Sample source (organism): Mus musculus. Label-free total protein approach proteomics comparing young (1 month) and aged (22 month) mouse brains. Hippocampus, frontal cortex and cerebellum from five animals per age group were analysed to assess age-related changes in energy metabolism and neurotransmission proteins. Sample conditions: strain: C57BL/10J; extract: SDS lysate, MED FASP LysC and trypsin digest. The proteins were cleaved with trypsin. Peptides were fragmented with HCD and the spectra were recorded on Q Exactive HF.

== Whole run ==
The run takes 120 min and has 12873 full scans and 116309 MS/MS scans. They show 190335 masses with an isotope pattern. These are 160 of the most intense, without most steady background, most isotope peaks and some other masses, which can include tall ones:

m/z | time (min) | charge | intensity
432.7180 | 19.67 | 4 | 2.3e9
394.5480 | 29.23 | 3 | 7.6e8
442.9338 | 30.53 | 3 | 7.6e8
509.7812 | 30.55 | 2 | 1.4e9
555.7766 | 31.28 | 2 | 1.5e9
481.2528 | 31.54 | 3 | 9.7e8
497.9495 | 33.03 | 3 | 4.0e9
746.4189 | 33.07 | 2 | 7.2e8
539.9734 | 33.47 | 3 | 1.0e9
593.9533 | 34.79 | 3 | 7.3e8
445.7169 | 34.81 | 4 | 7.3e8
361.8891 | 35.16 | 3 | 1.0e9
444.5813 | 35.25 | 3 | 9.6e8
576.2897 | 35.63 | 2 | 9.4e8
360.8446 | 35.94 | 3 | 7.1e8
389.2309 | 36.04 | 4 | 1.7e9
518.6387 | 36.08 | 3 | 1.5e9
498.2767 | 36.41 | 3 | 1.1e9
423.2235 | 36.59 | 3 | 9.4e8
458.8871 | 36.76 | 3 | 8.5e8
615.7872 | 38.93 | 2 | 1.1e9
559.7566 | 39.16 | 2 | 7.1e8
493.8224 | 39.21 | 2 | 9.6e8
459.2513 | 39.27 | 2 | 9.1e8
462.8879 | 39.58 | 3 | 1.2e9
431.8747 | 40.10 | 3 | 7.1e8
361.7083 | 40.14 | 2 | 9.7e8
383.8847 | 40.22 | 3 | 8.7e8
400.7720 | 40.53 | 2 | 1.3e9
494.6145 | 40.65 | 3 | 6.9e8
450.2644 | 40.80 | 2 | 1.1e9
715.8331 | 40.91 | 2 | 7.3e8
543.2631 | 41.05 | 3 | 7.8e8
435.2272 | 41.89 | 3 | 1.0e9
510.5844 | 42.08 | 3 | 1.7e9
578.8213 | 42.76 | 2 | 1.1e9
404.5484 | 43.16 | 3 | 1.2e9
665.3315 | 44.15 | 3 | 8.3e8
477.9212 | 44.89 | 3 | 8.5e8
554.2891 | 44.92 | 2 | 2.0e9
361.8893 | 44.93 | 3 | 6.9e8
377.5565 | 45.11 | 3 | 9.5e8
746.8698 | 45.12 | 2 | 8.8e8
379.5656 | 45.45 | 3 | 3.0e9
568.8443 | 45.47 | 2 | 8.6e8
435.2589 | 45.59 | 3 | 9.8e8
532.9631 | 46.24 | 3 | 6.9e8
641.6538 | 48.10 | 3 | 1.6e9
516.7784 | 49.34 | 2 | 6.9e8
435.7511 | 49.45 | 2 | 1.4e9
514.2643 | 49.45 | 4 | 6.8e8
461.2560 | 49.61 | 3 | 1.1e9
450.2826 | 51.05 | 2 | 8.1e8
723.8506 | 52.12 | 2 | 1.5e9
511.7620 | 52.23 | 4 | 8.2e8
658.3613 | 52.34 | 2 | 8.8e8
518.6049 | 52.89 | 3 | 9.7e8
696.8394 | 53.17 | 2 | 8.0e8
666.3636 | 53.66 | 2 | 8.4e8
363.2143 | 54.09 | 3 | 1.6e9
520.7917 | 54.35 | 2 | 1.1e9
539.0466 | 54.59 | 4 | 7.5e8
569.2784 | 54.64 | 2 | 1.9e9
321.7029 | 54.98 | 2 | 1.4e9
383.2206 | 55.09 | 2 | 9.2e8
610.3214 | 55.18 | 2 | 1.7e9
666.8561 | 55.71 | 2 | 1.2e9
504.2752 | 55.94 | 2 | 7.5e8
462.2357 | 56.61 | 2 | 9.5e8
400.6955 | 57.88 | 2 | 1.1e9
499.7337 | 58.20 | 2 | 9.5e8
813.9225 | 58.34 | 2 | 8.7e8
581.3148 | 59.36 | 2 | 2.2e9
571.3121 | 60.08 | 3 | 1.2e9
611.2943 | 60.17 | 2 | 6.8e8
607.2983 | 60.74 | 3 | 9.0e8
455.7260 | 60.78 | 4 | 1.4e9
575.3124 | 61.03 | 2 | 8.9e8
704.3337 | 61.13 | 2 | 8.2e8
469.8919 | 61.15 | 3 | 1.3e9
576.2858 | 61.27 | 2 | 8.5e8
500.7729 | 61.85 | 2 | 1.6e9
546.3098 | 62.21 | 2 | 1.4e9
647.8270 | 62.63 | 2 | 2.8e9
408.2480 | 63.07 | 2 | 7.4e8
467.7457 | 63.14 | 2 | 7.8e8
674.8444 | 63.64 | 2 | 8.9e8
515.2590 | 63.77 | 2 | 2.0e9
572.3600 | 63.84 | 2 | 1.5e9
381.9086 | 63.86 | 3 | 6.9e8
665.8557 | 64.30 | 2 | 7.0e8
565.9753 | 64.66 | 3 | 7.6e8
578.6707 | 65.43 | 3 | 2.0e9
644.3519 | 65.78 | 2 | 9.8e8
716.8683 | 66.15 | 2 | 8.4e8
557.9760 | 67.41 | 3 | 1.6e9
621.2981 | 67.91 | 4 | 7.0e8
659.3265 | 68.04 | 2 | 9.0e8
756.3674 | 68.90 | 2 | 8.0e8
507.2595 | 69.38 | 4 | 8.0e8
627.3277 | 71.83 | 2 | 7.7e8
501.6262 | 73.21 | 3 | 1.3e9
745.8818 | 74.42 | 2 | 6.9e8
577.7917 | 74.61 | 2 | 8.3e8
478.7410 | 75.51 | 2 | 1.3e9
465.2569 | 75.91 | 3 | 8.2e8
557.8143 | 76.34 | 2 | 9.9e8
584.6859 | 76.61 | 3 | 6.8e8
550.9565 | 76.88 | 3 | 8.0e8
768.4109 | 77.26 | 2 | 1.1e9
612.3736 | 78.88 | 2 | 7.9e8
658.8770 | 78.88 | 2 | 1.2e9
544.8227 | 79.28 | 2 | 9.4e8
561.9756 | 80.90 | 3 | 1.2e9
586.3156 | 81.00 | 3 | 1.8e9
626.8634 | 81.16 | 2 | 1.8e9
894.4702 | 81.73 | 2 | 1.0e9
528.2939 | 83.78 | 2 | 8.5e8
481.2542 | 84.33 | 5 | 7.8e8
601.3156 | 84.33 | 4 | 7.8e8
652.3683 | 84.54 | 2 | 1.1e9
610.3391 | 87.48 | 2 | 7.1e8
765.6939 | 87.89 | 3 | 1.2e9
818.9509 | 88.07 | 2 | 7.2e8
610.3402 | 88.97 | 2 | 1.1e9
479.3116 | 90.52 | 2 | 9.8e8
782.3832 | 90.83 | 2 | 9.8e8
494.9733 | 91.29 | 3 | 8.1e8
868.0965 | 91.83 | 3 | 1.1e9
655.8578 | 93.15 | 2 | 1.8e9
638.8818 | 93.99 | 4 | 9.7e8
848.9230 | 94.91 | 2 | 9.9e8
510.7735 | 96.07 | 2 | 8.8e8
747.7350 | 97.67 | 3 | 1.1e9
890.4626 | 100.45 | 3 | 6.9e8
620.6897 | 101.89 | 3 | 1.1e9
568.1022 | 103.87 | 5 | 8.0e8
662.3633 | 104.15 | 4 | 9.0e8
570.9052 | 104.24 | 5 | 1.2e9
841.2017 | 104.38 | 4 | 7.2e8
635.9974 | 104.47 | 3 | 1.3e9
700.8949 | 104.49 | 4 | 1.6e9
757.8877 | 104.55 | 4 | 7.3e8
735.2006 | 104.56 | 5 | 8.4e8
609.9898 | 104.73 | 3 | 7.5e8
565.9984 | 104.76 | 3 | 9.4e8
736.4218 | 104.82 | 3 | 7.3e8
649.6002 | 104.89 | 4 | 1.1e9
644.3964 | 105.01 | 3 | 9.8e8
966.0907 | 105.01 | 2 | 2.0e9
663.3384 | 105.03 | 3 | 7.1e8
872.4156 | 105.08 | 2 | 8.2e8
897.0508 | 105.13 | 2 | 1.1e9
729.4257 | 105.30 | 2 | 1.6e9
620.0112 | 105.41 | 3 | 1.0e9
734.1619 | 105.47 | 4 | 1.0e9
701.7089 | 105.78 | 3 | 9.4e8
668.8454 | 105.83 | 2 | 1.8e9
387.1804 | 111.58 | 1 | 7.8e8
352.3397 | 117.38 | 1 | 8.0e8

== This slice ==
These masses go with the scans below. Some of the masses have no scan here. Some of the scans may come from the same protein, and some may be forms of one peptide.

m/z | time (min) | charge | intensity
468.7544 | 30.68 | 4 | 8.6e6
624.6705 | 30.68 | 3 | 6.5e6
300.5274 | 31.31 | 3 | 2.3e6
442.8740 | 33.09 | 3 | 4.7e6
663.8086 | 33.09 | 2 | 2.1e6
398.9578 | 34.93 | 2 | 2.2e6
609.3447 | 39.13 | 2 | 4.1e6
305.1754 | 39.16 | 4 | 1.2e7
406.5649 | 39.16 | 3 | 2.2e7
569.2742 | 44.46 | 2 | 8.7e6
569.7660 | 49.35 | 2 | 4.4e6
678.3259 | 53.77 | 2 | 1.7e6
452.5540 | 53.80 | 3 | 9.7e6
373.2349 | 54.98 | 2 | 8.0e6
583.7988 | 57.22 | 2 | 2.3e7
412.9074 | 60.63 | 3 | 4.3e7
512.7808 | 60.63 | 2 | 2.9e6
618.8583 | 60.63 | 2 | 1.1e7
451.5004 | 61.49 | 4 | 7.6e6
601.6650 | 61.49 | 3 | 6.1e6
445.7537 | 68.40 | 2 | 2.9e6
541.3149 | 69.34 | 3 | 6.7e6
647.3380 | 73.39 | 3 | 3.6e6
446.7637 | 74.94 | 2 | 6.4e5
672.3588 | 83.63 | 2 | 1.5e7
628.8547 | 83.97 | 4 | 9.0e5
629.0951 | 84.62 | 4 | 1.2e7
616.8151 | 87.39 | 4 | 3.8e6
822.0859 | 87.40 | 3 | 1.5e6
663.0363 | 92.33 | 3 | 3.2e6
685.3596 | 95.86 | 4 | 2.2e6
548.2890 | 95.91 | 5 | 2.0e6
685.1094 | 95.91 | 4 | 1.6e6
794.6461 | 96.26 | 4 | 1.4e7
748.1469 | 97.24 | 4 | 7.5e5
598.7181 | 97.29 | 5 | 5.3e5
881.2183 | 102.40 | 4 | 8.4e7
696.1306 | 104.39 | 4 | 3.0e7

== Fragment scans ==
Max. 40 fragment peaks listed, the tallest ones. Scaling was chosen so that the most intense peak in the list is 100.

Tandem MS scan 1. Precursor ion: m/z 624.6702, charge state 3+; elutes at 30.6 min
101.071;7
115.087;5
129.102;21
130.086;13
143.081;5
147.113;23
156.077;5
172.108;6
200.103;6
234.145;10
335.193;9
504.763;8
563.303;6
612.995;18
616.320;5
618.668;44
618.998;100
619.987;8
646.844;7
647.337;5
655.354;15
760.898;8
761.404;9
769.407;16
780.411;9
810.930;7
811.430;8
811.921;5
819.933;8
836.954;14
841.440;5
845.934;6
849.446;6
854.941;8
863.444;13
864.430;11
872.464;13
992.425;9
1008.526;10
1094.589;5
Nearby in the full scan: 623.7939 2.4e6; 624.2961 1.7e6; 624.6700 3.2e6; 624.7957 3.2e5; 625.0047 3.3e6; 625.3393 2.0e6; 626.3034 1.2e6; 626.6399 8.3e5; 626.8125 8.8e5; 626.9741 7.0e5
Peak identities: y1 +K at 147.113, y2 +S at 234.145, y3 +T at 335.193, y5 +VE at 563.303, y14 2+ at 780.411, y15 2+ +I at 836.954, y16 2+ +A at 872.464, b2 +QA at 200.103, b12 2+ at 655.354, b14 2+ +VE at 769.407, b15 2+ +T at 819.933, b16 2+ +S at 863.444, y1-H2O at 129.102, y1-NH3 at 130.086, b12-NH3 2+ at 646.844, b14-NH3 2+ at 760.898, b15-H2O 2+ at 810.930, b16-NH3 2+ at 854.941, a1 at 101.071, a2 at 172.108, p-H2O 3+ at 618.668, p-NH3 3+ at 618.998, internal AA-CO at 115.087, internal AA at 143.081, b14-NH3 2+ 13C at 761.404, b15-H2O 2+ 13C at 811.430
Ranking:
1. QAILAAQRRGEDVETSK (90%)
Source protein: Endothelial differentiation-related factor 1 (Edf1, Q9JMG1)

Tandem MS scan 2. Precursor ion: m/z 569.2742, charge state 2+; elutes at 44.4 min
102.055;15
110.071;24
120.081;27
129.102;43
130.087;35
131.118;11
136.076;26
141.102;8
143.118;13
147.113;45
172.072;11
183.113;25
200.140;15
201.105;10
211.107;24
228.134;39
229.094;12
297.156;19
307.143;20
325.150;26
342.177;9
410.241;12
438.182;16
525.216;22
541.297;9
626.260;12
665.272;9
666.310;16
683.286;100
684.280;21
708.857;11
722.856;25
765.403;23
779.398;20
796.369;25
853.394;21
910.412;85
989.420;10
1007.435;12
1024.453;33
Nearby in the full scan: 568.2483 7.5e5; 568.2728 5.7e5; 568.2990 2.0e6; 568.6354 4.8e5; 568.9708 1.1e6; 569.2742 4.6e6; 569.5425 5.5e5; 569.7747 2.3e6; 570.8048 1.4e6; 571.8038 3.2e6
Peak identities: y1 +K at 147.113, y3 +GC at 307.143, y4 +M at 438.182, y5 +S at 525.216, y6 +T at 626.260, y7 +G at 683.286, y8 +L at 796.369, y9 +G at 853.394, y10 +G at 910.412, y11 +N at 1024.453, b2 +LN at 228.134, b4 +GG at 342.177, y1-H2O at 129.102, y1-NH3 at 130.087, y7-H2O at 665.272, y11-NH3 at 1007.435, b2-NH3 at 211.107, b4-NH3 at 325.150, a2 at 200.140, internal NG at 172.072, internal NGG at 229.094
Ranking:
1. LNGGLGTSMGCK (99%)
Source protein: UTP--glucose-1-phosphate uridylyltransferase (Ugp2, Q91ZJ5)

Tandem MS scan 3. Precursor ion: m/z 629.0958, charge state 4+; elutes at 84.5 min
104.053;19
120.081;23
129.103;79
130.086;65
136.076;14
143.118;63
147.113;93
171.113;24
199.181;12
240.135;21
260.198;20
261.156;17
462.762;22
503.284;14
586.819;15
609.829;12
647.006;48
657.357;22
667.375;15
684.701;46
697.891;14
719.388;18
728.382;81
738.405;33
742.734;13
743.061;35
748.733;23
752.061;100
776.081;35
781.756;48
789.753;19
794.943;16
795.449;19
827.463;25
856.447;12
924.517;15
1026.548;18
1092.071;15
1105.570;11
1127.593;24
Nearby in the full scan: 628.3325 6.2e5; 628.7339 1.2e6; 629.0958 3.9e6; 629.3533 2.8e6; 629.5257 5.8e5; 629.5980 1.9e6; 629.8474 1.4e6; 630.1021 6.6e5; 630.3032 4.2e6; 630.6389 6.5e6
Peak identities: y1 +K at 147.113, y2 +N at 261.156, y4 +LE at 503.284, y8 at 827.463, y9 +P at 924.517, y9 2+ at 462.762, b14 2+ at 738.405, b15 2+ +I at 794.943, y1-H2O at 129.103, y1-NH3 at 130.086, b3-H2O at 240.135, b15 2+ 13C at 795.449
Ranking:
1. GTVIIIANHGDRIDIPPGAVLENK with an M+1 precursor (80%)
2. GTVIIIAN(deam)HGDRIDIPPGAVLENK (5%)
Deamidation and a 13C precursor both add about 1 Da.
Source protein: UTP--glucose-1-phosphate uridylyltransferase (Ugp2, Q91ZJ5)

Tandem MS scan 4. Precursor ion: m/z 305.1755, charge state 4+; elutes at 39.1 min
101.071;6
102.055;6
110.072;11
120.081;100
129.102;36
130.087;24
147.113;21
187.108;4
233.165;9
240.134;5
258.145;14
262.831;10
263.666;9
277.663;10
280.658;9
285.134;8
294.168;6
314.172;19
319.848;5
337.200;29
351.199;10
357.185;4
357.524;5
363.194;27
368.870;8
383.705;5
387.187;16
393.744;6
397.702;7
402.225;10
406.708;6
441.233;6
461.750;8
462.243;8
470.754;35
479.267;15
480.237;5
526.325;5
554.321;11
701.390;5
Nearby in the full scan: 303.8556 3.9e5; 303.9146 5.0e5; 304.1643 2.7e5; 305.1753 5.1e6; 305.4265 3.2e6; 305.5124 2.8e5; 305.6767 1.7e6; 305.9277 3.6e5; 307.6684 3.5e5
Peak identities: y1 +K at 147.113, y7 2+ at 479.267, y7 3+ at 319.848, y8 3+ +F at 368.870, b4 at 554.321, b4 2+ at 277.663, b5 +F at 701.390, b5 2+ at 351.199, y1-H2O at 129.102, y1-NH3 at 130.087, y2-H2O at 258.145, y3-NH3 at 387.187, y6-NH3 2+ at 402.225, y7-NH3 2+ at 470.754, a2 at 233.165, a4 at 526.325, internal FH at 285.134, internal HR at 294.168, internal FHR at 441.233, immonium Q at 101.071, immonium E at 102.055, immonium H at 110.072, immonium F at 120.081
Ranking:
1. LFHRFLQEK (98%)
Source protein: UTP--glucose-1-phosphate uridylyltransferase (Ugp2, Q91ZJ5)

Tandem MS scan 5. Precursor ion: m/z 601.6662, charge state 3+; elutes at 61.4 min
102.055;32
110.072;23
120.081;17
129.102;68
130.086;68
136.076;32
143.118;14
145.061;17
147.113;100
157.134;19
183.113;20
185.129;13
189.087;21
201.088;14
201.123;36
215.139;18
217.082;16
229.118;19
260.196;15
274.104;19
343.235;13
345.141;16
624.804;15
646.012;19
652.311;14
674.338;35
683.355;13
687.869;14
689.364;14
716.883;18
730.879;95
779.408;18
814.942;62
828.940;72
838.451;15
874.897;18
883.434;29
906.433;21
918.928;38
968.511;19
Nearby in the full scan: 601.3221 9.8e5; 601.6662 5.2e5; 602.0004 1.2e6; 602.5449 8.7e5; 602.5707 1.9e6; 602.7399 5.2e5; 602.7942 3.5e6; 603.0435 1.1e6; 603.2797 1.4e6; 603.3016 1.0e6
Peak identities: y1 +K at 147.113, y3 +PV at 343.235, b8 at 906.433, b11 2+ +ADR at 624.804, b12 2+ +V at 674.338, b13 2+ +L at 730.879, b14 2+ +P at 779.408, b15 2+ +V at 828.940, y1-H2O at 129.102, y1-NH3 at 130.086, internal TV-H2O at 183.113, internal SE-CO at 189.087, internal TV at 201.123, internal SE at 217.082, immonium E at 102.055, immonium F at 120.081
Ranking:
1. ATVRFSEDADRVLPVK (90%)
Source protein: Rab3 GTPase-activating protein non-catalytic subunit (Rab3gap2, Q8BMG7)

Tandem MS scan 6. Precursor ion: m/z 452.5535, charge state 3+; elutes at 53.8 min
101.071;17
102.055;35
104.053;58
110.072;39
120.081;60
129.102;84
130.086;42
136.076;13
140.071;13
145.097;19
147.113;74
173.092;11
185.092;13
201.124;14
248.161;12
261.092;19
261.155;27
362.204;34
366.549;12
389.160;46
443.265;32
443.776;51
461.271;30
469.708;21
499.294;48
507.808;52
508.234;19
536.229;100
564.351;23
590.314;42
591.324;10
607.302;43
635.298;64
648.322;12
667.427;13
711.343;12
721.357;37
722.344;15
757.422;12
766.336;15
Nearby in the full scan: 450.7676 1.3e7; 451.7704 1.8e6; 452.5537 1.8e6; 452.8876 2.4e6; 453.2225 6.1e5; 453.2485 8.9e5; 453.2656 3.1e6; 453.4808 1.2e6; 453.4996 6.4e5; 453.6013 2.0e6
Peak identities: y1 +K at 147.113, y2 +N at 261.155, y3 +T at 362.204, y4 +V at 461.271, y5 +E at 590.314, y6 +M at 721.357, b3 +RCE at 389.160, b4 +F at 536.229, b5 +V at 635.298, b6 +M at 766.336, y1-H2O at 129.102, y1-NH3 at 130.086, y3-NH3 2+ at 173.092, y4-H2O at 443.265, a4 at 508.234, a5 at 607.302, internal VT at 201.124, internal ME at 261.092, immonium E at 102.055, immonium M at 104.053, immonium F at 120.081
Ranking:
1. RCEFVMEVTNK (99%)
Source protein: UTP--glucose-1-phosphate uridylyltransferase (Ugp2, Q91ZJ5)

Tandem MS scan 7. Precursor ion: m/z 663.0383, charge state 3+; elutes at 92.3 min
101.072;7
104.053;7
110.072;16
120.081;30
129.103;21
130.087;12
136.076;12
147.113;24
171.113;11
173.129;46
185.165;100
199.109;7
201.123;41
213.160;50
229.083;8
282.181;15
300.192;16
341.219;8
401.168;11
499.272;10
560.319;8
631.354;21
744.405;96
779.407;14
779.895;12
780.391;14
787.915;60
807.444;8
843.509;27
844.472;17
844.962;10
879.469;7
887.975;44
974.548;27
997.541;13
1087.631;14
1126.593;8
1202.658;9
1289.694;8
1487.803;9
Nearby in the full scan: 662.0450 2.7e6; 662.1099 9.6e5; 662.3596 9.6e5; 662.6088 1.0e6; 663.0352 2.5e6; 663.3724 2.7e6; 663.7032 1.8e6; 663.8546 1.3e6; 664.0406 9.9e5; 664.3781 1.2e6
Peak identities: y1 +K at 147.113, y4 +REQ at 560.319, y5 +A at 631.354, y7 +VI at 843.509, y8 +M at 974.548, y9 +L at 1087.631, y10 +D at 1202.658, y11 +S at 1289.694, y13 +PT at 1487.803, y13 2+ at 744.405, y14 2+ +S at 787.915, y16 2+ +SL at 887.975, b2 +VL at 213.160, b3 +S at 300.192, y1-H2O at 129.103, y1-NH3 at 130.087, y14-NH3 2+ at 779.407, y16-NH3 2+ at 879.469, b3-H2O at 282.181, b11-H2O at 1126.593, a2 at 185.165, internal PT-CO at 171.113, internal LS-CO at 173.129, internal PT at 199.109, internal LS at 201.123, internal PTSD at 401.168, immonium Q at 101.072, immonium M at 104.053
Ranking:
1. VLSLSPTSDLMVIAREQK (99%)
Source protein: Rab3 GTPase-activating protein non-catalytic subunit (Rab3gap2, Q8BMG7)

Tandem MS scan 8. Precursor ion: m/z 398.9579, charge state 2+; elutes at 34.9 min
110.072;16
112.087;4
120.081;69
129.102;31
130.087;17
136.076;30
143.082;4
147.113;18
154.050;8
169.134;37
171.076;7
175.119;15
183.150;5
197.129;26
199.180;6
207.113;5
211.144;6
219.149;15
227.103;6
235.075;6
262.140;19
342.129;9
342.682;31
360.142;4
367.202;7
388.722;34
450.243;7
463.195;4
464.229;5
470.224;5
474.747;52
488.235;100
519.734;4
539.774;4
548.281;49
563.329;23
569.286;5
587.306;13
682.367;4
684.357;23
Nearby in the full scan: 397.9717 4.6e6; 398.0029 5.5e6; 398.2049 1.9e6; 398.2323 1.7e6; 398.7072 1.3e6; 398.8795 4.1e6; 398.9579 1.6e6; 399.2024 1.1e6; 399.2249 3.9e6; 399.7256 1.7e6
Peak identities: -
Ranking: no peptide assigned

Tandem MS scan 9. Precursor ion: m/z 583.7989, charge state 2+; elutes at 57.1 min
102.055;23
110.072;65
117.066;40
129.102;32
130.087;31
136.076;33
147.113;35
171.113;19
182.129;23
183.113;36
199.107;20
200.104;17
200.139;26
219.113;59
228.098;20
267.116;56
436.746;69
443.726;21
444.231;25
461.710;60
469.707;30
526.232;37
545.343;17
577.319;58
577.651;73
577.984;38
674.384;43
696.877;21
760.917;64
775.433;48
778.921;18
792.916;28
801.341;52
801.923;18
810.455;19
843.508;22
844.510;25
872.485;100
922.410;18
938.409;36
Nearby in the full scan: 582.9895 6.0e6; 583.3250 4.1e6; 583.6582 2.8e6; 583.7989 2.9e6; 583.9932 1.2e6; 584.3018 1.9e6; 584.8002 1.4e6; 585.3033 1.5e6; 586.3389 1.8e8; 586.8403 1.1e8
Peak identities: y5 at 545.343, y6 +E at 674.384, y7 +T at 775.433, y8 +P at 872.485, y8 2+ at 436.746, y1-H2O at 102.055, a2 at 267.116, immonium Y at 136.076
Ranking:
1. YMPTEAVRVT (90%)
Source protein: Isoform 2 of Voltage-gated potassium channel KCNC1 (Kcnc1, P15388-3)

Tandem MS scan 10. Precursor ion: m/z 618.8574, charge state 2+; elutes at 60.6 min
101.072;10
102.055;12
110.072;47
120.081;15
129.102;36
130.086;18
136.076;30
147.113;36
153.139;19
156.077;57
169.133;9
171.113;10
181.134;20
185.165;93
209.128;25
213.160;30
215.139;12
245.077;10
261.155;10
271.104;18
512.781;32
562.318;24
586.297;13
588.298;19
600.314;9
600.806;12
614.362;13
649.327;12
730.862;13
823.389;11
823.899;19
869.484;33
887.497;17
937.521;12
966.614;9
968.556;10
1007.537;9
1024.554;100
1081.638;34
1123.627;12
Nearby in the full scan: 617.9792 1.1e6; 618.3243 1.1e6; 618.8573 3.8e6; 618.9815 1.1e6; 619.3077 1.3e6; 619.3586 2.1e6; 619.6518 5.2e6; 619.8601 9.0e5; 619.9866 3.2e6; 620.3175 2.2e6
Peak identities: y1 +H at 156.077, y2 +D at 271.104, y8 at 937.521, y9 +S at 1024.554, y9 2+ at 512.781, y10 +V at 1123.627, y10 2+ at 562.318, b2 +IV at 213.160, b9 at 966.614, b10 +D at 1081.638, y9-NH3 at 1007.537, a2 at 185.165, immonium H at 110.072
Ranking:
1. IVSGNLRILDH (99%)
Source protein: UTP--glucose-1-phosphate uridylyltransferase (Ugp2, Q91ZJ5)

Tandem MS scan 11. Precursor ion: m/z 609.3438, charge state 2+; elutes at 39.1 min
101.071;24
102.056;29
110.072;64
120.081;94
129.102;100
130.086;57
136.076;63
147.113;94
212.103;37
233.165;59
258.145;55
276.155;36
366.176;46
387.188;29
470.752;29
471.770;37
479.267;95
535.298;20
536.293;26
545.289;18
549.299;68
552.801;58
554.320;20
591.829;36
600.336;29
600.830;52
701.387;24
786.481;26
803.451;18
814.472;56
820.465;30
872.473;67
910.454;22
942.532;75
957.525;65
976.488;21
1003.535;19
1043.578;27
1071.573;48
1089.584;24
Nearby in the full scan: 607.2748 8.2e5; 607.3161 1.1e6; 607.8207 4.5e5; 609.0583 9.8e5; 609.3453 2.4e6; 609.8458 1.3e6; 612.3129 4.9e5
Same neutral mass as scan 4, at another charge and at about the same time. The peaks in common include scan 4's b4, b5, y1 and y7 2+.
Peak identities: y1 +K at 147.113, y2 +E at 276.155, y6 at 820.465, y7 +H at 957.525, y7 2+ at 479.267, y8 2+ +F at 552.801, b4 at 554.320, b5 +F at 701.387, b6 +L at 814.472, b7 +Q at 942.532, b7 2+ at 471.770, b8 +E at 1071.573, b8 2+ at 536.293, y1-H2O at 129.102, y1-NH3 at 130.086, y2-H2O at 258.145, y3-NH3 at 387.188, y7-NH3 2+ at 470.752, a2 at 233.165, a6 at 786.481, a8 at 1043.578, p-H2O 2+ at 600.336, p-NH3 2+ at 600.830, immonium Q at 101.071, immonium E at 102.056, immonium H at 110.072, immonium F at 120.081
Ranking:
1. LFHRFLQEK (99%)
Source protein: UTP--glucose-1-phosphate uridylyltransferase (Ugp2, Q91ZJ5)

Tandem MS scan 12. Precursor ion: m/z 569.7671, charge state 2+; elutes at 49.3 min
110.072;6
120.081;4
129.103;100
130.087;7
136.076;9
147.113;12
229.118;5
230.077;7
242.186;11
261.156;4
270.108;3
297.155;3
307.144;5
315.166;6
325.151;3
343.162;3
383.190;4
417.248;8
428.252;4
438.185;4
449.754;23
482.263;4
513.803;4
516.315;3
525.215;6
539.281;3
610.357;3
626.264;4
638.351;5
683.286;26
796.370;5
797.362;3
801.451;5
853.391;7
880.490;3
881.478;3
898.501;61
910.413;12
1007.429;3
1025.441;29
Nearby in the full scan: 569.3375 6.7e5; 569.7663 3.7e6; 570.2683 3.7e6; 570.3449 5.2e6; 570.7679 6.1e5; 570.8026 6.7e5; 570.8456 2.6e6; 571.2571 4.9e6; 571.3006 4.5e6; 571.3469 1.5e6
Compared with scan 2, this peptide measures about 0.99 Da heavier. Recurring here: that scan's y3, y4, y5, y6, y7, y8, y9 and y10. Shifted by that mass: that scan's b2 to 229.118, b4 to 343.162, y11 to 1025.441.
Peak identities: y1 +K at 147.113, y3 +GC at 307.144, y4 +M at 438.185, y5 +S at 525.215, y6 +T at 626.264, y7 +G at 683.286, y8 +L at 796.370, y9 +G at 853.391, y10 +G at 910.413, y11 +N(deam) at 1025.441, b2 +LN(deam) at 229.118, b4 +GG at 343.162, y1-H2O at 129.103, y1-NH3 at 130.087, y11-H2O at 1007.429, b4-H2O at 325.151, a4 at 315.166, internal N(deam)GG at 230.077
Ranking:
1. LN(deam)GGLGTSMGCK (99%)
Source protein: UTP--glucose-1-phosphate uridylyltransferase (Ugp2, Q91ZJ5)

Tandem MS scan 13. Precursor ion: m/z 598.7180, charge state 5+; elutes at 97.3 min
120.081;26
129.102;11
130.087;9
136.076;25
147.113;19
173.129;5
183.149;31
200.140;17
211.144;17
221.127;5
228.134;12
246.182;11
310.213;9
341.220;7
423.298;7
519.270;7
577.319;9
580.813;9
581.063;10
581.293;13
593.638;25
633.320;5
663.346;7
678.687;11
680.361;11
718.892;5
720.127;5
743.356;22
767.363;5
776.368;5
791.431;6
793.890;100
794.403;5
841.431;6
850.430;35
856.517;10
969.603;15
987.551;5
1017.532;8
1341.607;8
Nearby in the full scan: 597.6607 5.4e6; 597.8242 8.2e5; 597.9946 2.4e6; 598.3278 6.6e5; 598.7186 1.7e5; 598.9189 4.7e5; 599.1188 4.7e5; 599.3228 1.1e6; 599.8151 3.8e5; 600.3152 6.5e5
Peak identities: y1 +K at 147.113, y5 at 581.293, y6 +V at 680.361, b2 +LN at 228.134, b17 2+ at 1017.532, b17 3+ at 678.687, y1-H2O at 129.102, y1-NH3 at 130.087, a2 at 200.140, immonium F at 120.081, immonium Y at 136.076
Ranking:
1. LNNLHVQRADMNRLIMNYLVTEGFK (60%)
Source protein: Glucose-induced degradation protein 8 homolog (Gid8, Q9D7M1), if the peptide is right

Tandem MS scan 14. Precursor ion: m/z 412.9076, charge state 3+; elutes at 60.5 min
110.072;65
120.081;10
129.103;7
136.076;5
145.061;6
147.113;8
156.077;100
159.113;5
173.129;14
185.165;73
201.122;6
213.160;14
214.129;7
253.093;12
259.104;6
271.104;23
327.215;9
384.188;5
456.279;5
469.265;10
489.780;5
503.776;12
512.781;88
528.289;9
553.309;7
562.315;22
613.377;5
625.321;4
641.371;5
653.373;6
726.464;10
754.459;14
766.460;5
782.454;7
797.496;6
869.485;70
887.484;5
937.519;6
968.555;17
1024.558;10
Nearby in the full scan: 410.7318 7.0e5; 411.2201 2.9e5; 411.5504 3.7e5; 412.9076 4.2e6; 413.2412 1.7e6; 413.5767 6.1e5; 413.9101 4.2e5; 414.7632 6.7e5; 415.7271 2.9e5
Same neutral mass as scan 10, at another charge and at about the same time. Recurring here: that scan's b2, y1, y2, y8, y9, y9 2+ and y10 2+.
Peak identities: y1 +H at 156.077, y2 +D at 271.104, y3 +L at 384.188, y5 +RI at 653.373, y6 +L at 766.460, y8 +GN at 937.519, y8 2+ at 469.265, y9 +S at 1024.558, y9 2+ at 512.781, y10 2+ +V at 562.315, b2 +IV at 213.160, y2-H2O at 253.093, y9-H2O 2+ at 503.776, y10-H2O 2+ at 553.309, a2 at 185.165, internal SG at 145.061, internal SGN at 259.104, immonium H at 110.072
Ranking:
1. IVSGNLRILDH (99%)
Source protein: UTP--glucose-1-phosphate uridylyltransferase (Ugp2, Q91ZJ5)

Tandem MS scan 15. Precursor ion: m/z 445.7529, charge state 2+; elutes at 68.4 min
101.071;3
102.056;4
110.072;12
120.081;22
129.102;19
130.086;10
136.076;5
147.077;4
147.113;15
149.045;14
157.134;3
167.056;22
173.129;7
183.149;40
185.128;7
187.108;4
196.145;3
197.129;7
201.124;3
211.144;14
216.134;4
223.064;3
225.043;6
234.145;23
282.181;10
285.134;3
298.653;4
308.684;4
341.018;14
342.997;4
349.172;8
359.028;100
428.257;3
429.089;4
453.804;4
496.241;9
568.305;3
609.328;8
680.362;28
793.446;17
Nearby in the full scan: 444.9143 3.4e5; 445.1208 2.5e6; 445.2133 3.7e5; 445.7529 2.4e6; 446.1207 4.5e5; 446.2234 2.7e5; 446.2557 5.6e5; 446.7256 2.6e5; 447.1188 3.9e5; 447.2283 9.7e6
Peak identities: y1 +K at 147.113, y2 +S at 234.145, y3 +D at 349.172, y4 +F at 496.241, y5 +L at 609.328, y6 +A at 680.362, y7 +L at 793.446, b2 +PL at 211.144, b3 +A at 282.181, y1-H2O at 129.102, y1-NH3 at 130.086, y2-H2O at 216.134, a2 at 183.149, internal LA-CO at 157.134, internal LA at 185.128, immonium F at 120.081
Ranking:
1. PLALFDSK (99%)
Source protein: Rab3 GTPase-activating protein non-catalytic subunit (Rab3gap2, Q8BMG7)

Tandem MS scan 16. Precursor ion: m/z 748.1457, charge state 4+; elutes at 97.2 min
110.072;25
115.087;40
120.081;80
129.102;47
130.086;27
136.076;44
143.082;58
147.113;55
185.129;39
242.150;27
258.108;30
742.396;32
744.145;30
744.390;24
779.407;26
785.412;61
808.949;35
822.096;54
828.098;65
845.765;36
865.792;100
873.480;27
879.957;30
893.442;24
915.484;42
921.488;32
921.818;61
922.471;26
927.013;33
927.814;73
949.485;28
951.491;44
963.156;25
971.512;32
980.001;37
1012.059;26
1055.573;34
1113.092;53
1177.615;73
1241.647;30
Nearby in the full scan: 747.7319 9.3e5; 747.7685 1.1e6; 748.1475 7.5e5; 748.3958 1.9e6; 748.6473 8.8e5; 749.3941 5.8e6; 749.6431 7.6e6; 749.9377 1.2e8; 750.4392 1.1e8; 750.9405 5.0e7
Peak identities: y1 +K at 147.113, y21 3+ at 845.765, y23 3+ +NL at 921.488, y1-H2O at 129.102, y1-NH3 at 130.086, b16-H2O 2+ at 951.491, immonium H at 110.072, immonium F at 120.081, immonium Y at 136.076, y23 3+ 13C at 921.818
Ranking:
1. LNNLHVQRADMNRLIMNYLVTEGFK (60%)
Source protein: Glucose-induced degradation protein 8 homolog (Gid8, Q9D7M1), if the peptide is right

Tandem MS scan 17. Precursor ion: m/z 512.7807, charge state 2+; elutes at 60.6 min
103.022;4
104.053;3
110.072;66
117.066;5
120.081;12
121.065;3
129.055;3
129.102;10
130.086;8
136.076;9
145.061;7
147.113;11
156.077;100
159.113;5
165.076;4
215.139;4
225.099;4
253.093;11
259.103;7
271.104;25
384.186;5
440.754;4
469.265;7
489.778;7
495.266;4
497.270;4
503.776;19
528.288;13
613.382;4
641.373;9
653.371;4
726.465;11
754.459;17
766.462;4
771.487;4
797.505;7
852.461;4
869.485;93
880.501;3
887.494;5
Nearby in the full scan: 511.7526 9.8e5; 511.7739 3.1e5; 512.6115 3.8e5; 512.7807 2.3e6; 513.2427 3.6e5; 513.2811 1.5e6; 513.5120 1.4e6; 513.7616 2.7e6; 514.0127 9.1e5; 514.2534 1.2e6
Relative to scan 10, the neutral mass is about 212.15 Da lighter. The two peak together, so the shorter may have broken off the longer in the ion source. The peaks in common include scan 10's y1 and y2. Shifted by that mass: scan 10's b9 to 754.459 (b7 here), b10 to 869.485 (b8 here).
Peak identities: y1 +H at 156.077, y2 +D at 271.104, y3 +L at 384.186, y4 +I at 497.270, y5 +R at 653.371, y6 +L at 766.462, y7 +N at 880.501, y7 2+ at 440.754, y8 2+ +G at 469.265, b2 +SG at 145.061, b3 +N at 259.103, b5 +LR at 528.288, b6 +I at 641.373, b7 +L at 754.459, b8 +D at 869.485, y2-H2O at 253.093, b8-NH3 at 852.461, a2 at 117.066, a6 at 613.382, a7 at 726.465, p-H2O 2+ at 503.776, immonium H at 110.072
Ranking:
1. SGNLRILDH (99%)
Source protein: UTP--glucose-1-phosphate uridylyltransferase (Ugp2, Q91ZJ5)

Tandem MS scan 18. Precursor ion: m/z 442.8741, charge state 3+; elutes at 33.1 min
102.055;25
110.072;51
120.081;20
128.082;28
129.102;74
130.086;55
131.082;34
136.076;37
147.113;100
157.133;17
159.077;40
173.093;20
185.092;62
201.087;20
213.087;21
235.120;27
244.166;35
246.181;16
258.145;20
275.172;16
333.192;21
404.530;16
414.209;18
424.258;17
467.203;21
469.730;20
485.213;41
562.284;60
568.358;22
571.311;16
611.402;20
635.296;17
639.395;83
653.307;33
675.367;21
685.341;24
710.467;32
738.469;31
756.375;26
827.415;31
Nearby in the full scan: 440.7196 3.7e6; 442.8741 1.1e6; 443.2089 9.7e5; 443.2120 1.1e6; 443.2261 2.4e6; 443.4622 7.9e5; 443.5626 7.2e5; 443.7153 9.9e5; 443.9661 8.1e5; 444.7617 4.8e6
Peak identities: y1 +K at 147.113, y2 +W at 333.192, y5 +NTH at 685.341, y6 +A at 756.375, y7 +A at 827.415, y7 2+ at 414.209, y11 3+ at 404.530, b2 +DP at 213.087, y1-H2O at 129.102, y1-NH3 at 130.086, y8-H2O 2+ at 469.730, a2 at 185.092, immonium E at 102.055, immonium H at 110.072
Ranking:
1. DPSAEAANTHWK (99%)
Source protein: Rab3 GTPase-activating protein non-catalytic subunit (Rab3gap2, Q8BMG7)
Further peaks fit a co-eluting peptide: PHSYPALSAEQK [z=3] - b2 at 235.120, y2 at 275.172, b4 at 485.213, y5 at 562.284, b6 at 653.307, y6 at 675.367

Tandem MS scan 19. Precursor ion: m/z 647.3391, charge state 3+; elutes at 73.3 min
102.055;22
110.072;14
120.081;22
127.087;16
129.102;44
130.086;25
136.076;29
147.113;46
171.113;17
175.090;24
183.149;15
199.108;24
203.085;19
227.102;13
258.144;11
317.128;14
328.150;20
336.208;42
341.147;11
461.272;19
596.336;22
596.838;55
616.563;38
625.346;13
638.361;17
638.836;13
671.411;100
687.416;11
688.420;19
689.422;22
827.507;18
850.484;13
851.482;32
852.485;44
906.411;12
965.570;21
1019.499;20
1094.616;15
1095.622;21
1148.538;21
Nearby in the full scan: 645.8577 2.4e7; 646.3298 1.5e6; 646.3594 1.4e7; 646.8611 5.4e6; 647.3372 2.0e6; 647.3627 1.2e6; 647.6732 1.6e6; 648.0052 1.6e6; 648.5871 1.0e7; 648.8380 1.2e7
Peak identities: y1 +K at 147.113, y5 at 461.272, y7 +PI at 671.411, y7 2+ at 336.208, b2 +AM at 203.085, b3 +N at 317.128, y1-H2O at 129.102, y1-NH3 at 130.086, a2 at 175.090, internal TGV at 258.144, internal PQD at 341.147
Ranking:
1. AMNPQDLQNTGVPIAATAK (90%)
Source protein: Rab3 GTPase-activating protein non-catalytic subunit (Rab3gap2, Q8BMG7)

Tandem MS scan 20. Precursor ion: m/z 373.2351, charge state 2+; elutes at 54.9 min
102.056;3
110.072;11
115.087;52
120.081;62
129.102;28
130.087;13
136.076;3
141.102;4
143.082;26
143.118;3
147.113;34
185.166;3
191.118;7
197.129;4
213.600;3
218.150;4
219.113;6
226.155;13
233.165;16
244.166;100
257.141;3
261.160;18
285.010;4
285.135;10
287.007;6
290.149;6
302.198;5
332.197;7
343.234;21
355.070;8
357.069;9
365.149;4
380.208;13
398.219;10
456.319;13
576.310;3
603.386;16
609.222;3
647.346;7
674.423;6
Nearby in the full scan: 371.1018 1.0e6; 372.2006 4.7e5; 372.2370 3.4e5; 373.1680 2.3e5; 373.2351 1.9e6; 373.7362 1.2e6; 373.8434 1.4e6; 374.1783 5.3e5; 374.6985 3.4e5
Peak identities: y1 +K at 147.113, y2 +P at 244.166, y3 +V at 343.234, y4 +L at 456.319, y5 +F at 603.386, y5 2+ at 302.198, y6 +A at 674.423, b2 +AA at 143.082, b3 +F at 290.149, y1-H2O at 129.102, y1-NH3 at 130.087, y2-H2O at 226.155, a2 at 115.087, internal AF-CO at 191.118, internal VP at 197.129, internal AF at 219.113, internal FL-CO at 233.165, internal FL at 261.160, internal AFL at 332.197, immonium F at 120.081
Ranking:
1. AAFLVPK (99%)
Source protein: a variant or close relative of Rab3 GTPase-activating protein non-catalytic subunit (Rab3gap2, Q8BMG7)

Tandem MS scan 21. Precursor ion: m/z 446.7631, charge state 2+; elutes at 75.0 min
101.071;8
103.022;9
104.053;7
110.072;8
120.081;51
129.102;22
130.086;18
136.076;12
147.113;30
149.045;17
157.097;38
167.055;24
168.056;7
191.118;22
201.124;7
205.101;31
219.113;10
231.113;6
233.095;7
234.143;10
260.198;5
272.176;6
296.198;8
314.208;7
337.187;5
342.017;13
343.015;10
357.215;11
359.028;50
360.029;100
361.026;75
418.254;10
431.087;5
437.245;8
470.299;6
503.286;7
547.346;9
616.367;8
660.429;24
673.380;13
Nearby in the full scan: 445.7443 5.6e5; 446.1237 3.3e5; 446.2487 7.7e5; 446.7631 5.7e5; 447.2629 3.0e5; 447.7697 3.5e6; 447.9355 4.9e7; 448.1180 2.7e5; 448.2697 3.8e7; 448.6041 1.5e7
Peak identities: y1 +K at 147.113, y2 +S at 234.143, y5 +SLL at 547.346, y6 +L at 660.429, b2 +TM at 233.095, y1-H2O at 129.102, y1-NH3 at 130.086, a2 at 205.101, immonium M at 104.053
Ranking:
1. TMLSLLSK (95%)
Source protein: Rab3 GTPase-activating protein non-catalytic subunit (Rab3gap2, Q8BMG7)

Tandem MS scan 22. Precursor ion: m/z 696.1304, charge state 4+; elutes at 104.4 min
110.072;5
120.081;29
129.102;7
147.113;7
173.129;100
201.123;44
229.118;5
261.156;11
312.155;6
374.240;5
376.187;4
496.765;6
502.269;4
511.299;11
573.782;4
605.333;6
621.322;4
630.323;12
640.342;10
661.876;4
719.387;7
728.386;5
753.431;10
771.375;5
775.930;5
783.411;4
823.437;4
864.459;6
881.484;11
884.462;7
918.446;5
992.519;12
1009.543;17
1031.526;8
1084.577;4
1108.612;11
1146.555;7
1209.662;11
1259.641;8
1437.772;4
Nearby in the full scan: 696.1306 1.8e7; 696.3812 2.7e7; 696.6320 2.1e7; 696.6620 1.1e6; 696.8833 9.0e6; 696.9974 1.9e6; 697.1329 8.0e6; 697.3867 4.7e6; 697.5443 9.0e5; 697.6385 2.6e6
Peak identities: y1 +K at 147.113, y2 +N at 261.156, y3 +L at 374.240, y4 +H at 511.299, y5 +E at 640.342, y6 +I at 753.431, y7 +Q at 881.484, y8 +Q at 1009.543, y9 +V at 1108.612, y10 +T at 1209.662, y10 2+ at 605.333, y11 2+ +L at 661.876, y12 +D at 1437.772, y12 2+ at 719.387, y13 2+ +L at 775.930, y21 3+ at 823.437, b2 +SL at 201.123, b10 at 1084.577, y1-H2O at 129.102, y7-NH3 at 864.459, y8-NH3 at 992.519, y8-NH3 2+ at 496.765, a2 at 173.129, internal LD at 229.118, internal FLD at 376.187, immonium H at 110.072, immonium F at 120.081
Ranking:
1. SLIGVRNENTFLDLTVQQIEHLNK (99%)
Source protein: UTP--glucose-1-phosphate uridylyltransferase (Ugp2, Q91ZJ5)

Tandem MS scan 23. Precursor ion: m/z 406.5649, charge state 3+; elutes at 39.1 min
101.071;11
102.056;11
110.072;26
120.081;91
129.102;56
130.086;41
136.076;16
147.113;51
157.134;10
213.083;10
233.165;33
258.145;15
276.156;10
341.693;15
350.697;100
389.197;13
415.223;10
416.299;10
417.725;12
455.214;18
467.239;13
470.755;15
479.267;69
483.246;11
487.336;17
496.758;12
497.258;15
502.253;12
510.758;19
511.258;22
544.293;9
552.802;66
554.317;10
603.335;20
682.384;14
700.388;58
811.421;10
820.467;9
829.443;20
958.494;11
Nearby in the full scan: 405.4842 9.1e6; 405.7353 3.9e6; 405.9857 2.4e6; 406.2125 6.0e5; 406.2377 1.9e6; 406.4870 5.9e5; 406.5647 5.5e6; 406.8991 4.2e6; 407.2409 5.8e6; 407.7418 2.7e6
Same neutral mass as scan 4, in a different charge state and at about the same time. Recurring here: scan 4's b4, y1 and y7 2+.
Peak identities: y1 +K at 147.113, y2 +E at 276.156, y6 at 820.467, y7 2+ +H at 479.267, y8 2+ +F at 552.802, b4 at 554.317, y1-H2O at 129.102, y1-NH3 at 130.086, y2-H2O at 258.145, y7-NH3 2+ at 470.755, y8-NH3 2+ at 544.293, a2 at 233.165, immonium Q at 101.071, immonium E at 102.056, immonium H at 110.072, immonium F at 120.081
Ranking:
1. LFHRFLQEK (98%)
Source protein: UTP--glucose-1-phosphate uridylyltransferase (Ugp2, Q91ZJ5)

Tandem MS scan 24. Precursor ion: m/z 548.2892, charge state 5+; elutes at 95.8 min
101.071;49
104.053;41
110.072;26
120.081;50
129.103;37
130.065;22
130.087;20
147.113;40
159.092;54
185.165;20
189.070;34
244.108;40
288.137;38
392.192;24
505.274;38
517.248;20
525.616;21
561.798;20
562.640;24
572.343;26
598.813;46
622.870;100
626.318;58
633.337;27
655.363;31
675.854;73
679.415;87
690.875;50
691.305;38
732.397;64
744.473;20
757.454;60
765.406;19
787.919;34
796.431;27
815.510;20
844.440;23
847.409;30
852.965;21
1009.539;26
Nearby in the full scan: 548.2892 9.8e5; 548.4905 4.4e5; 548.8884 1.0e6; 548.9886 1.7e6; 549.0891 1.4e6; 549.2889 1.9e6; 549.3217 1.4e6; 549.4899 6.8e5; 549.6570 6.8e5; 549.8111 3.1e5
Peak identities: y1 +K at 147.113, y9 2+ at 561.798, y10 2+ +E at 626.318, y11 2+ +V at 675.854, y12 2+ +I at 732.397, y13 2+ +Q at 796.431, y14 2+ +I at 852.965, b6 at 691.305, b8 +VG at 847.409, b9 2+ +W at 517.248, y1-H2O at 129.103, y1-NH3 at 130.087, y13-NH3 2+ at 787.919, y14-NH3 2+ at 844.440, immonium Q at 101.071, immonium H at 110.072, immonium W at 159.092
Ranking:
1. GYRDAQVGWIQIVEDLHERVPEK (90%)
Source protein: Rab3 GTPase-activating protein non-catalytic subunit (Rab3gap2, Q8BMG7)

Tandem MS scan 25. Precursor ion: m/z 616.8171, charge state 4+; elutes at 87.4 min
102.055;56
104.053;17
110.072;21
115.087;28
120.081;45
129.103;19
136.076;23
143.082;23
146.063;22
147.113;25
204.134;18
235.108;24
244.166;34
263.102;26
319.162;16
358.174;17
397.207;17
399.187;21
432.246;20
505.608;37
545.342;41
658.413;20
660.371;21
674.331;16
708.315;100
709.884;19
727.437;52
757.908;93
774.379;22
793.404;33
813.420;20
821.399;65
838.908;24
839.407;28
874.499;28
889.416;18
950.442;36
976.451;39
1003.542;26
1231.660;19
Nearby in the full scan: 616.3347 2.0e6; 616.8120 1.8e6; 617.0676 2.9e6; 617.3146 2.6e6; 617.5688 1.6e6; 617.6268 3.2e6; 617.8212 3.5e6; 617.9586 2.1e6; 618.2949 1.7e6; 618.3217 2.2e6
Peak identities: y1 +K at 147.113, y4 +ERI at 545.342, y5 +D at 660.371, y7 +TL at 874.499, y8 +E at 1003.542, y10 +DL at 1231.660, y13 2+ +PSV at 757.908, y13 3+ at 505.608, b6 at 708.315, b7 +I at 821.399, b8 +E at 950.442, y1-H2O at 129.103, y14-H2O 2+ at 813.420, a7 at 793.404, internal GIEP at 397.207, internal PSVD at 399.187, immonium E at 102.055, immonium M at 104.053, immonium F at 120.081
Ranking:
1. FRMESGIEPSVDLETLDERIK (90%)
Source protein: Glucose-induced degradation protein 8 homolog (Gid8, Q9D7M1)

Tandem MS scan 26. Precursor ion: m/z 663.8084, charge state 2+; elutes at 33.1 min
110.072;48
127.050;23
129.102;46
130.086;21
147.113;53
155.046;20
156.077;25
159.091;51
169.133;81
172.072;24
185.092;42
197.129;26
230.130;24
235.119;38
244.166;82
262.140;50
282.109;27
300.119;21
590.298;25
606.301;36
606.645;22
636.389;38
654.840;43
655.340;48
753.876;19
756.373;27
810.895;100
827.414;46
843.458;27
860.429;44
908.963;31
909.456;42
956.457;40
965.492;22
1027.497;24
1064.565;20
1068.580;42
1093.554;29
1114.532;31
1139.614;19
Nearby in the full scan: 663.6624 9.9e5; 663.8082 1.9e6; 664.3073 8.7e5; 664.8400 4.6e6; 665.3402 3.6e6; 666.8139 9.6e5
The same neutral mass as scan 18, in a different charge state and at about the same time. The peaks in common include that scan's y1, y6 and y7.
Peak identities: y1 +K at 147.113, y6 at 756.373, y7 +A at 827.414, y8 +E at 956.457, y9 +A at 1027.497, y10 +S at 1114.532, y11 2+ +P at 606.301, b3 +DPS at 300.119, y1-H2O at 129.102, y1-NH3 at 130.086, b3-H2O at 282.109, a2 at 185.092, immonium H at 110.072, immonium W at 159.091
Ranking:
1. DPSAEAANTHWK (99%)
Source protein: Rab3 GTPase-activating protein non-catalytic subunit (Rab3gap2, Q8BMG7)

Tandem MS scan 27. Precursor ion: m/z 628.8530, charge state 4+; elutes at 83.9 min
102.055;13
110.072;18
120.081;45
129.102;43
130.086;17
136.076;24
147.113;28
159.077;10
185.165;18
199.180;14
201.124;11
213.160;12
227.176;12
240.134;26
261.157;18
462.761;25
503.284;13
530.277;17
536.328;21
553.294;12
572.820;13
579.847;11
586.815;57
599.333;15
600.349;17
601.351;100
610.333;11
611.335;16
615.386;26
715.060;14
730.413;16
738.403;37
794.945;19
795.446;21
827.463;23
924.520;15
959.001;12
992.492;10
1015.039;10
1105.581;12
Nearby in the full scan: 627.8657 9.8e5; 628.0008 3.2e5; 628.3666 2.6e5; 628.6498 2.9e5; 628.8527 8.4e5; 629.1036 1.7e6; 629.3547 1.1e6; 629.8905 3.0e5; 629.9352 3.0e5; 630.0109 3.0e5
Peak identities: y1 +K at 147.113, y2 +N at 261.157, y4 +LE at 503.284, y7 +GAV at 730.413, y8 +P at 827.463, y9 +P at 924.520, y9 2+ at 462.761, y19 2+ at 1015.039, b2 +GT at 159.077, b14 2+ at 738.403, b15 2+ +I at 794.945, y1-H2O at 129.102, y1-NH3 at 130.086, b3-H2O at 240.134, immonium E at 102.055, immonium H at 110.072, b15 2+ 13C at 795.446
Ranking:
1. GTVIIIANHGDRIDIPPGAVLENK (90%)
Source protein: UTP--glucose-1-phosphate uridylyltransferase (Ugp2, Q91ZJ5)

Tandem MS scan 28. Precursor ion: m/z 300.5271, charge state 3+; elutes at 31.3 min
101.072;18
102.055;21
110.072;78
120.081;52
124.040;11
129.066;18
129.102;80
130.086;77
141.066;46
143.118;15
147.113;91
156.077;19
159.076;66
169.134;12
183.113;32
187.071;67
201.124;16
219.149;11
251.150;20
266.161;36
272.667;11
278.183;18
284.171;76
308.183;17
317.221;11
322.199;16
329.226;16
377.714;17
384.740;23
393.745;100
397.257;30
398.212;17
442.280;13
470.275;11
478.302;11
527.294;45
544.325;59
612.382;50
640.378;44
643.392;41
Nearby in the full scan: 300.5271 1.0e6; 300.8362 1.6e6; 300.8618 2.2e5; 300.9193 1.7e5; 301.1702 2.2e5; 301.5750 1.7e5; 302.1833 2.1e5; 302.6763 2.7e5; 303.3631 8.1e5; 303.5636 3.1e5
Peak identities: y1 +K at 147.113, y3 +GL at 317.221, y6 2+ +RAI at 329.226, y7 2+ +E at 393.745, b4 at 470.275, b6 +IG at 640.378, y1-H2O at 129.102, y1-NH3 at 130.086, y7-H2O 2+ at 384.740, a4 at 442.280, a6 at 612.382, immonium E at 102.055
Ranking:
1. IERAIGLK (95%)
Source protein: Endothelial differentiation-related factor 1 (Edf1, Q9JMG1)

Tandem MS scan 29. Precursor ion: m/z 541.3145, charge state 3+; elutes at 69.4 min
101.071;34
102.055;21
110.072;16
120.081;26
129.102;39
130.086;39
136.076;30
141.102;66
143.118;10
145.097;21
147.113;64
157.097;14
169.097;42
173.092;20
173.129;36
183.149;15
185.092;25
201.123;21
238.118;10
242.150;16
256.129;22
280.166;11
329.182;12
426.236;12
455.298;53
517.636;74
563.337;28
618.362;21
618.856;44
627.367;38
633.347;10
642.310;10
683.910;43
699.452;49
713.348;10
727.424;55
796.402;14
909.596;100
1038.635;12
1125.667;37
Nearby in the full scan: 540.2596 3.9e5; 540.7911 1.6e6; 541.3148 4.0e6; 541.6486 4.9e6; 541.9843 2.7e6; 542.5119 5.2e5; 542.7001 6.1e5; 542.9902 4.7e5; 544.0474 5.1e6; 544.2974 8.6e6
Peak identities: y1 +K at 147.113, y6 at 699.452, y8 +PL at 909.596, y8 2+ at 455.298, y9 +E at 1038.635, y10 +S at 1125.667, y10 2+ at 563.337, y11 2+ +Q at 627.367, y12 2+ +L at 683.910, y13 2+ +S at 727.424, y14 3+ +P at 517.636, b2 +AP at 169.097, b3 +S at 256.129, b7 at 713.348, y1-H2O at 129.102, y1-NH3 at 130.086, y11-H2O 2+ at 618.362, y11-NH3 2+ at 618.856, b3-H2O at 238.118, a2 at 141.102, internal PS-CO at 157.097, internal SL-CO at 173.129, internal PS at 185.092, internal SL at 201.123, internal LQ at 242.150, internal SLQ at 329.182, internal PSLQ at 426.236, internal PSLQSE at 642.310, immonium Q at 101.071, immonium E at 102.055
Ranking:
1. APSLQSEPLPRLSVK (99%)
Source protein: Rab3 GTPase-activating protein non-catalytic subunit (Rab3gap2, Q8BMG7)

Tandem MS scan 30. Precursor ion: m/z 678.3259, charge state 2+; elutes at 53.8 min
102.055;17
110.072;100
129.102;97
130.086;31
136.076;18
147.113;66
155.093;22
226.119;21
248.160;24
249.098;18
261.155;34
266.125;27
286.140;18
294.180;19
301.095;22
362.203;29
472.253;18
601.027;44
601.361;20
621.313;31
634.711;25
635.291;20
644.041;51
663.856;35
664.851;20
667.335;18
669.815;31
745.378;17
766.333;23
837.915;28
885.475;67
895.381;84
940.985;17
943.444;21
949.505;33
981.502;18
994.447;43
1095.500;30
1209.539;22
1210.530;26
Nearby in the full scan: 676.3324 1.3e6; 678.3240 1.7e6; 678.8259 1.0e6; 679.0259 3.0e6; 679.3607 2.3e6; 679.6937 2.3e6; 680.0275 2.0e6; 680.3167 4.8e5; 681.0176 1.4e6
The same neutral mass as scan 6, at another charge and at about the same time. The peaks in common include scan 6's b5, b6, y1, y2 and y3.
Peak identities: y1 +K at 147.113, y2 +N at 261.155, y3 +T at 362.203, b5 at 635.291, b6 +M at 766.333, b7 +E at 895.381, b8 +V at 994.447, b9 +T at 1095.500, b10 +N at 1209.539, y1-H2O at 129.102, y1-NH3 at 130.086, p-NH3 2+ at 669.815, immonium E at 102.055
Ranking:
1. RCEFVMEVTNK (99%)
Source protein: UTP--glucose-1-phosphate uridylyltransferase (Ugp2, Q91ZJ5)

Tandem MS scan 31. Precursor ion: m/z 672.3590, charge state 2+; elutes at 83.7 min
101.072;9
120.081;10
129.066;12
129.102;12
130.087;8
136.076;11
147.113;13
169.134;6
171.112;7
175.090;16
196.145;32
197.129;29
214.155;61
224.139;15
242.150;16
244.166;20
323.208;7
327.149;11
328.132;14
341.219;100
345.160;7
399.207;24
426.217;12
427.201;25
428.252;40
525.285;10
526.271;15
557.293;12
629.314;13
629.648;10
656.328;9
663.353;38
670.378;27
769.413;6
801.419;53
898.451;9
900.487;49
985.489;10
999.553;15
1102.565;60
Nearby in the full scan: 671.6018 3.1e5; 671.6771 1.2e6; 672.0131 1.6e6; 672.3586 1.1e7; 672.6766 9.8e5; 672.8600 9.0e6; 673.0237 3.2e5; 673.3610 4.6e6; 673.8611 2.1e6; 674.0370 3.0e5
Peak identities: y1 +K at 147.113, y2 +P at 244.166, y3 +P at 341.219, y4 +S at 428.252, y5 +E at 557.293, y6 +L at 670.378, y7 +M at 801.419, y8 +V at 900.487, y9 +V at 999.553, y10 +C at 1102.565, b2 +QI at 242.150, b3 +C at 345.160, y1-H2O at 129.102, y1-NH3 at 130.087, y3-H2O at 323.208, b2-H2O at 224.139, b3-H2O at 327.149, b3-NH3 at 328.132, b4-H2O at 426.217, b4-NH3 at 427.201, b5-H2O at 525.285, b5-NH3 at 526.271, b6-H2O at 656.328, b7-H2O at 769.413, b8-H2O at 898.451, b9-H2O at 985.489, a1 at 101.072, a2 at 214.155, p-H2O 2+ at 663.353
Ranking:
1. QICVVMLESPPK (99%)
Source protein: Poly(rC)-binding protein 2 (Pcbp2, Q61990) (or a close relative)

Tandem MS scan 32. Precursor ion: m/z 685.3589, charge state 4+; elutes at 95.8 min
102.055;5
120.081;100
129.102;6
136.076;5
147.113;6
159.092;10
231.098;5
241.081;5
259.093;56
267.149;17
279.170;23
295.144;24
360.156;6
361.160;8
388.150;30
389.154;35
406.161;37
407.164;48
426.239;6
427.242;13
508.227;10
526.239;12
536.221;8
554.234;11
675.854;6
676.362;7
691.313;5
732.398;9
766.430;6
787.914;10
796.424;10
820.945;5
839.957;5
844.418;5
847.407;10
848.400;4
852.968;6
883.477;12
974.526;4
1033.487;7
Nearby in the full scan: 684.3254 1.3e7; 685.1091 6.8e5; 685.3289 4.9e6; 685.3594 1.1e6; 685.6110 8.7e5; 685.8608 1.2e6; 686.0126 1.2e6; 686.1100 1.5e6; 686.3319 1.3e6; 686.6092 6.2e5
Peak identities: y1 +K at 147.113, y11 2+ at 675.854, y12 2+ +I at 732.398, y13 2+ +Q at 796.424, y14 2+ +I at 852.968, y16 2+ +GW at 974.526, b6 at 691.313, b8 +VG at 847.407, b9 +W at 1033.487, y1-H2O at 129.102, y13-NH3 2+ at 787.914, immonium E at 102.055, immonium Y at 136.076, immonium W at 159.092
Ranking:
1. GYRDAQVGWIQIVEDLHERVPEK with an M+1 precursor (90%)
Source protein: Rab3 GTPase-activating protein non-catalytic subunit (Rab3gap2, Q8BMG7)

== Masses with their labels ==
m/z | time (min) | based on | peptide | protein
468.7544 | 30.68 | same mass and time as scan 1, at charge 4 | QAILAAQRRGEDVETSK | Edf1
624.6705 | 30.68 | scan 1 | QAILAAQRRGEDVETSK | Edf1
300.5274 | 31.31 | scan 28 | IERAIGLK | Edf1
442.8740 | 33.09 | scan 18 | DPSAEAANTHWK | Rab3gap2
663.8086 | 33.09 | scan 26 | DPSAEAANTHWK | Rab3gap2
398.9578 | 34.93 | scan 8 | unassigned | -
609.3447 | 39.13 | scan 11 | LFHRFLQEK | Ugp2
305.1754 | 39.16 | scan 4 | LFHRFLQEK | Ugp2
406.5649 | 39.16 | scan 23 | LFHRFLQEK | Ugp2
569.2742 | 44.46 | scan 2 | LNGGLGTSMGCK | Ugp2
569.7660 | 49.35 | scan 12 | LN(deam)GGLGTSMGCK | Ugp2
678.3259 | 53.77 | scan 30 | RCEFVMEVTNK | Ugp2
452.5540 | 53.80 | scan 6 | RCEFVMEVTNK | Ugp2
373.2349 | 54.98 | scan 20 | AAFLVPK | a variant or close relative of Rab3gap2
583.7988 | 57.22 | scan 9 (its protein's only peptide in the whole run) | YMPTEAVRVT | Kcnc1 (rests on one peptide)
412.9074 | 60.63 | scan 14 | IVSGNLRILDH | Ugp2
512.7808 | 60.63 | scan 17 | SGNLRILDH | Ugp2
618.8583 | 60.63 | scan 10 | IVSGNLRILDH | Ugp2
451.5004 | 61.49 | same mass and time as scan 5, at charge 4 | ATVRFSEDADRVLPVK | Rab3gap2
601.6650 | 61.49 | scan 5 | ATVRFSEDADRVLPVK | Rab3gap2
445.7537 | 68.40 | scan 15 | PLALFDSK | Rab3gap2
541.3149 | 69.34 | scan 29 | APSLQSEPLPRLSVK | Rab3gap2
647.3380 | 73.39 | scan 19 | AMNPQDLQNTGVPIAATAK | Rab3gap2
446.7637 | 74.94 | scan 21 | TMLSLLSK | Rab3gap2
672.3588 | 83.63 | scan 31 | QICVVMLESPPK | Pcbp2 (or a close relative)
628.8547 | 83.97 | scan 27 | GTVIIIANHGDRIDIPPGAVLENK | Ugp2
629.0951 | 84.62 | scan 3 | GTVIIIANHGDRIDIPPGAVLENK with an M+1 precursor (uncertain) | Ugp2
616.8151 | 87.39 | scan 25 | FRMESGIEPSVDLETLDERIK | Gid8
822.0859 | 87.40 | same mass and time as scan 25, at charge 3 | FRMESGIEPSVDLETLDERIK | Gid8
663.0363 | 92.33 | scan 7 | VLSLSPTSDLMVIAREQK | Rab3gap2
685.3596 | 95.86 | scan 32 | GYRDAQVGWIQIVEDLHERVPEK with an M+1 precursor | Rab3gap2
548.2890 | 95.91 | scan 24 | GYRDAQVGWIQIVEDLHERVPEK | Rab3gap2
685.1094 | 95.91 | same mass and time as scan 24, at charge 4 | GYRDAQVGWIQIVEDLHERVPEK | Rab3gap2
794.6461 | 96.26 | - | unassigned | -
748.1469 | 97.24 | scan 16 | LNNLHVQRADMNRLIMNYLVTEGFK (uncertain) | Gid8, if the peptide is right
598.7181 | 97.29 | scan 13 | LNNLHVQRADMNRLIMNYLVTEGFK (uncertain) | Gid8, if the peptide is right
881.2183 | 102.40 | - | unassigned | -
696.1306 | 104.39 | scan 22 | SLIGVRNENTFLDLTVQQIEHLNK | Ugp2

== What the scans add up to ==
- Scans 1 and 28: 2 peptides of Endothelial differentiation-related factor 1 (Edf1, Q9JMG1). These scans cover residues 26-42 and 124-131 of its 148 residues.
- Scans 2, 3, 4, 6, 10, 11, 12, 14, 17, 22, 23, 27 and 30: 7 peptides of UTP--glucose-1-phosphate uridylyltransferase (Ugp2, Q91ZJ5). These scans cover residues 61-69, 113-124, 128-151, 275-285 and 474-508 of its 508 residues.
- Scans 5, 7, 15, 18, 19, 20, 21, 24, 26, 29 and 32: 9 peptides of Rab3 GTPase-activating protein non-catalytic subunit (Rab3gap2, Q8BMG7) or of its close relatives.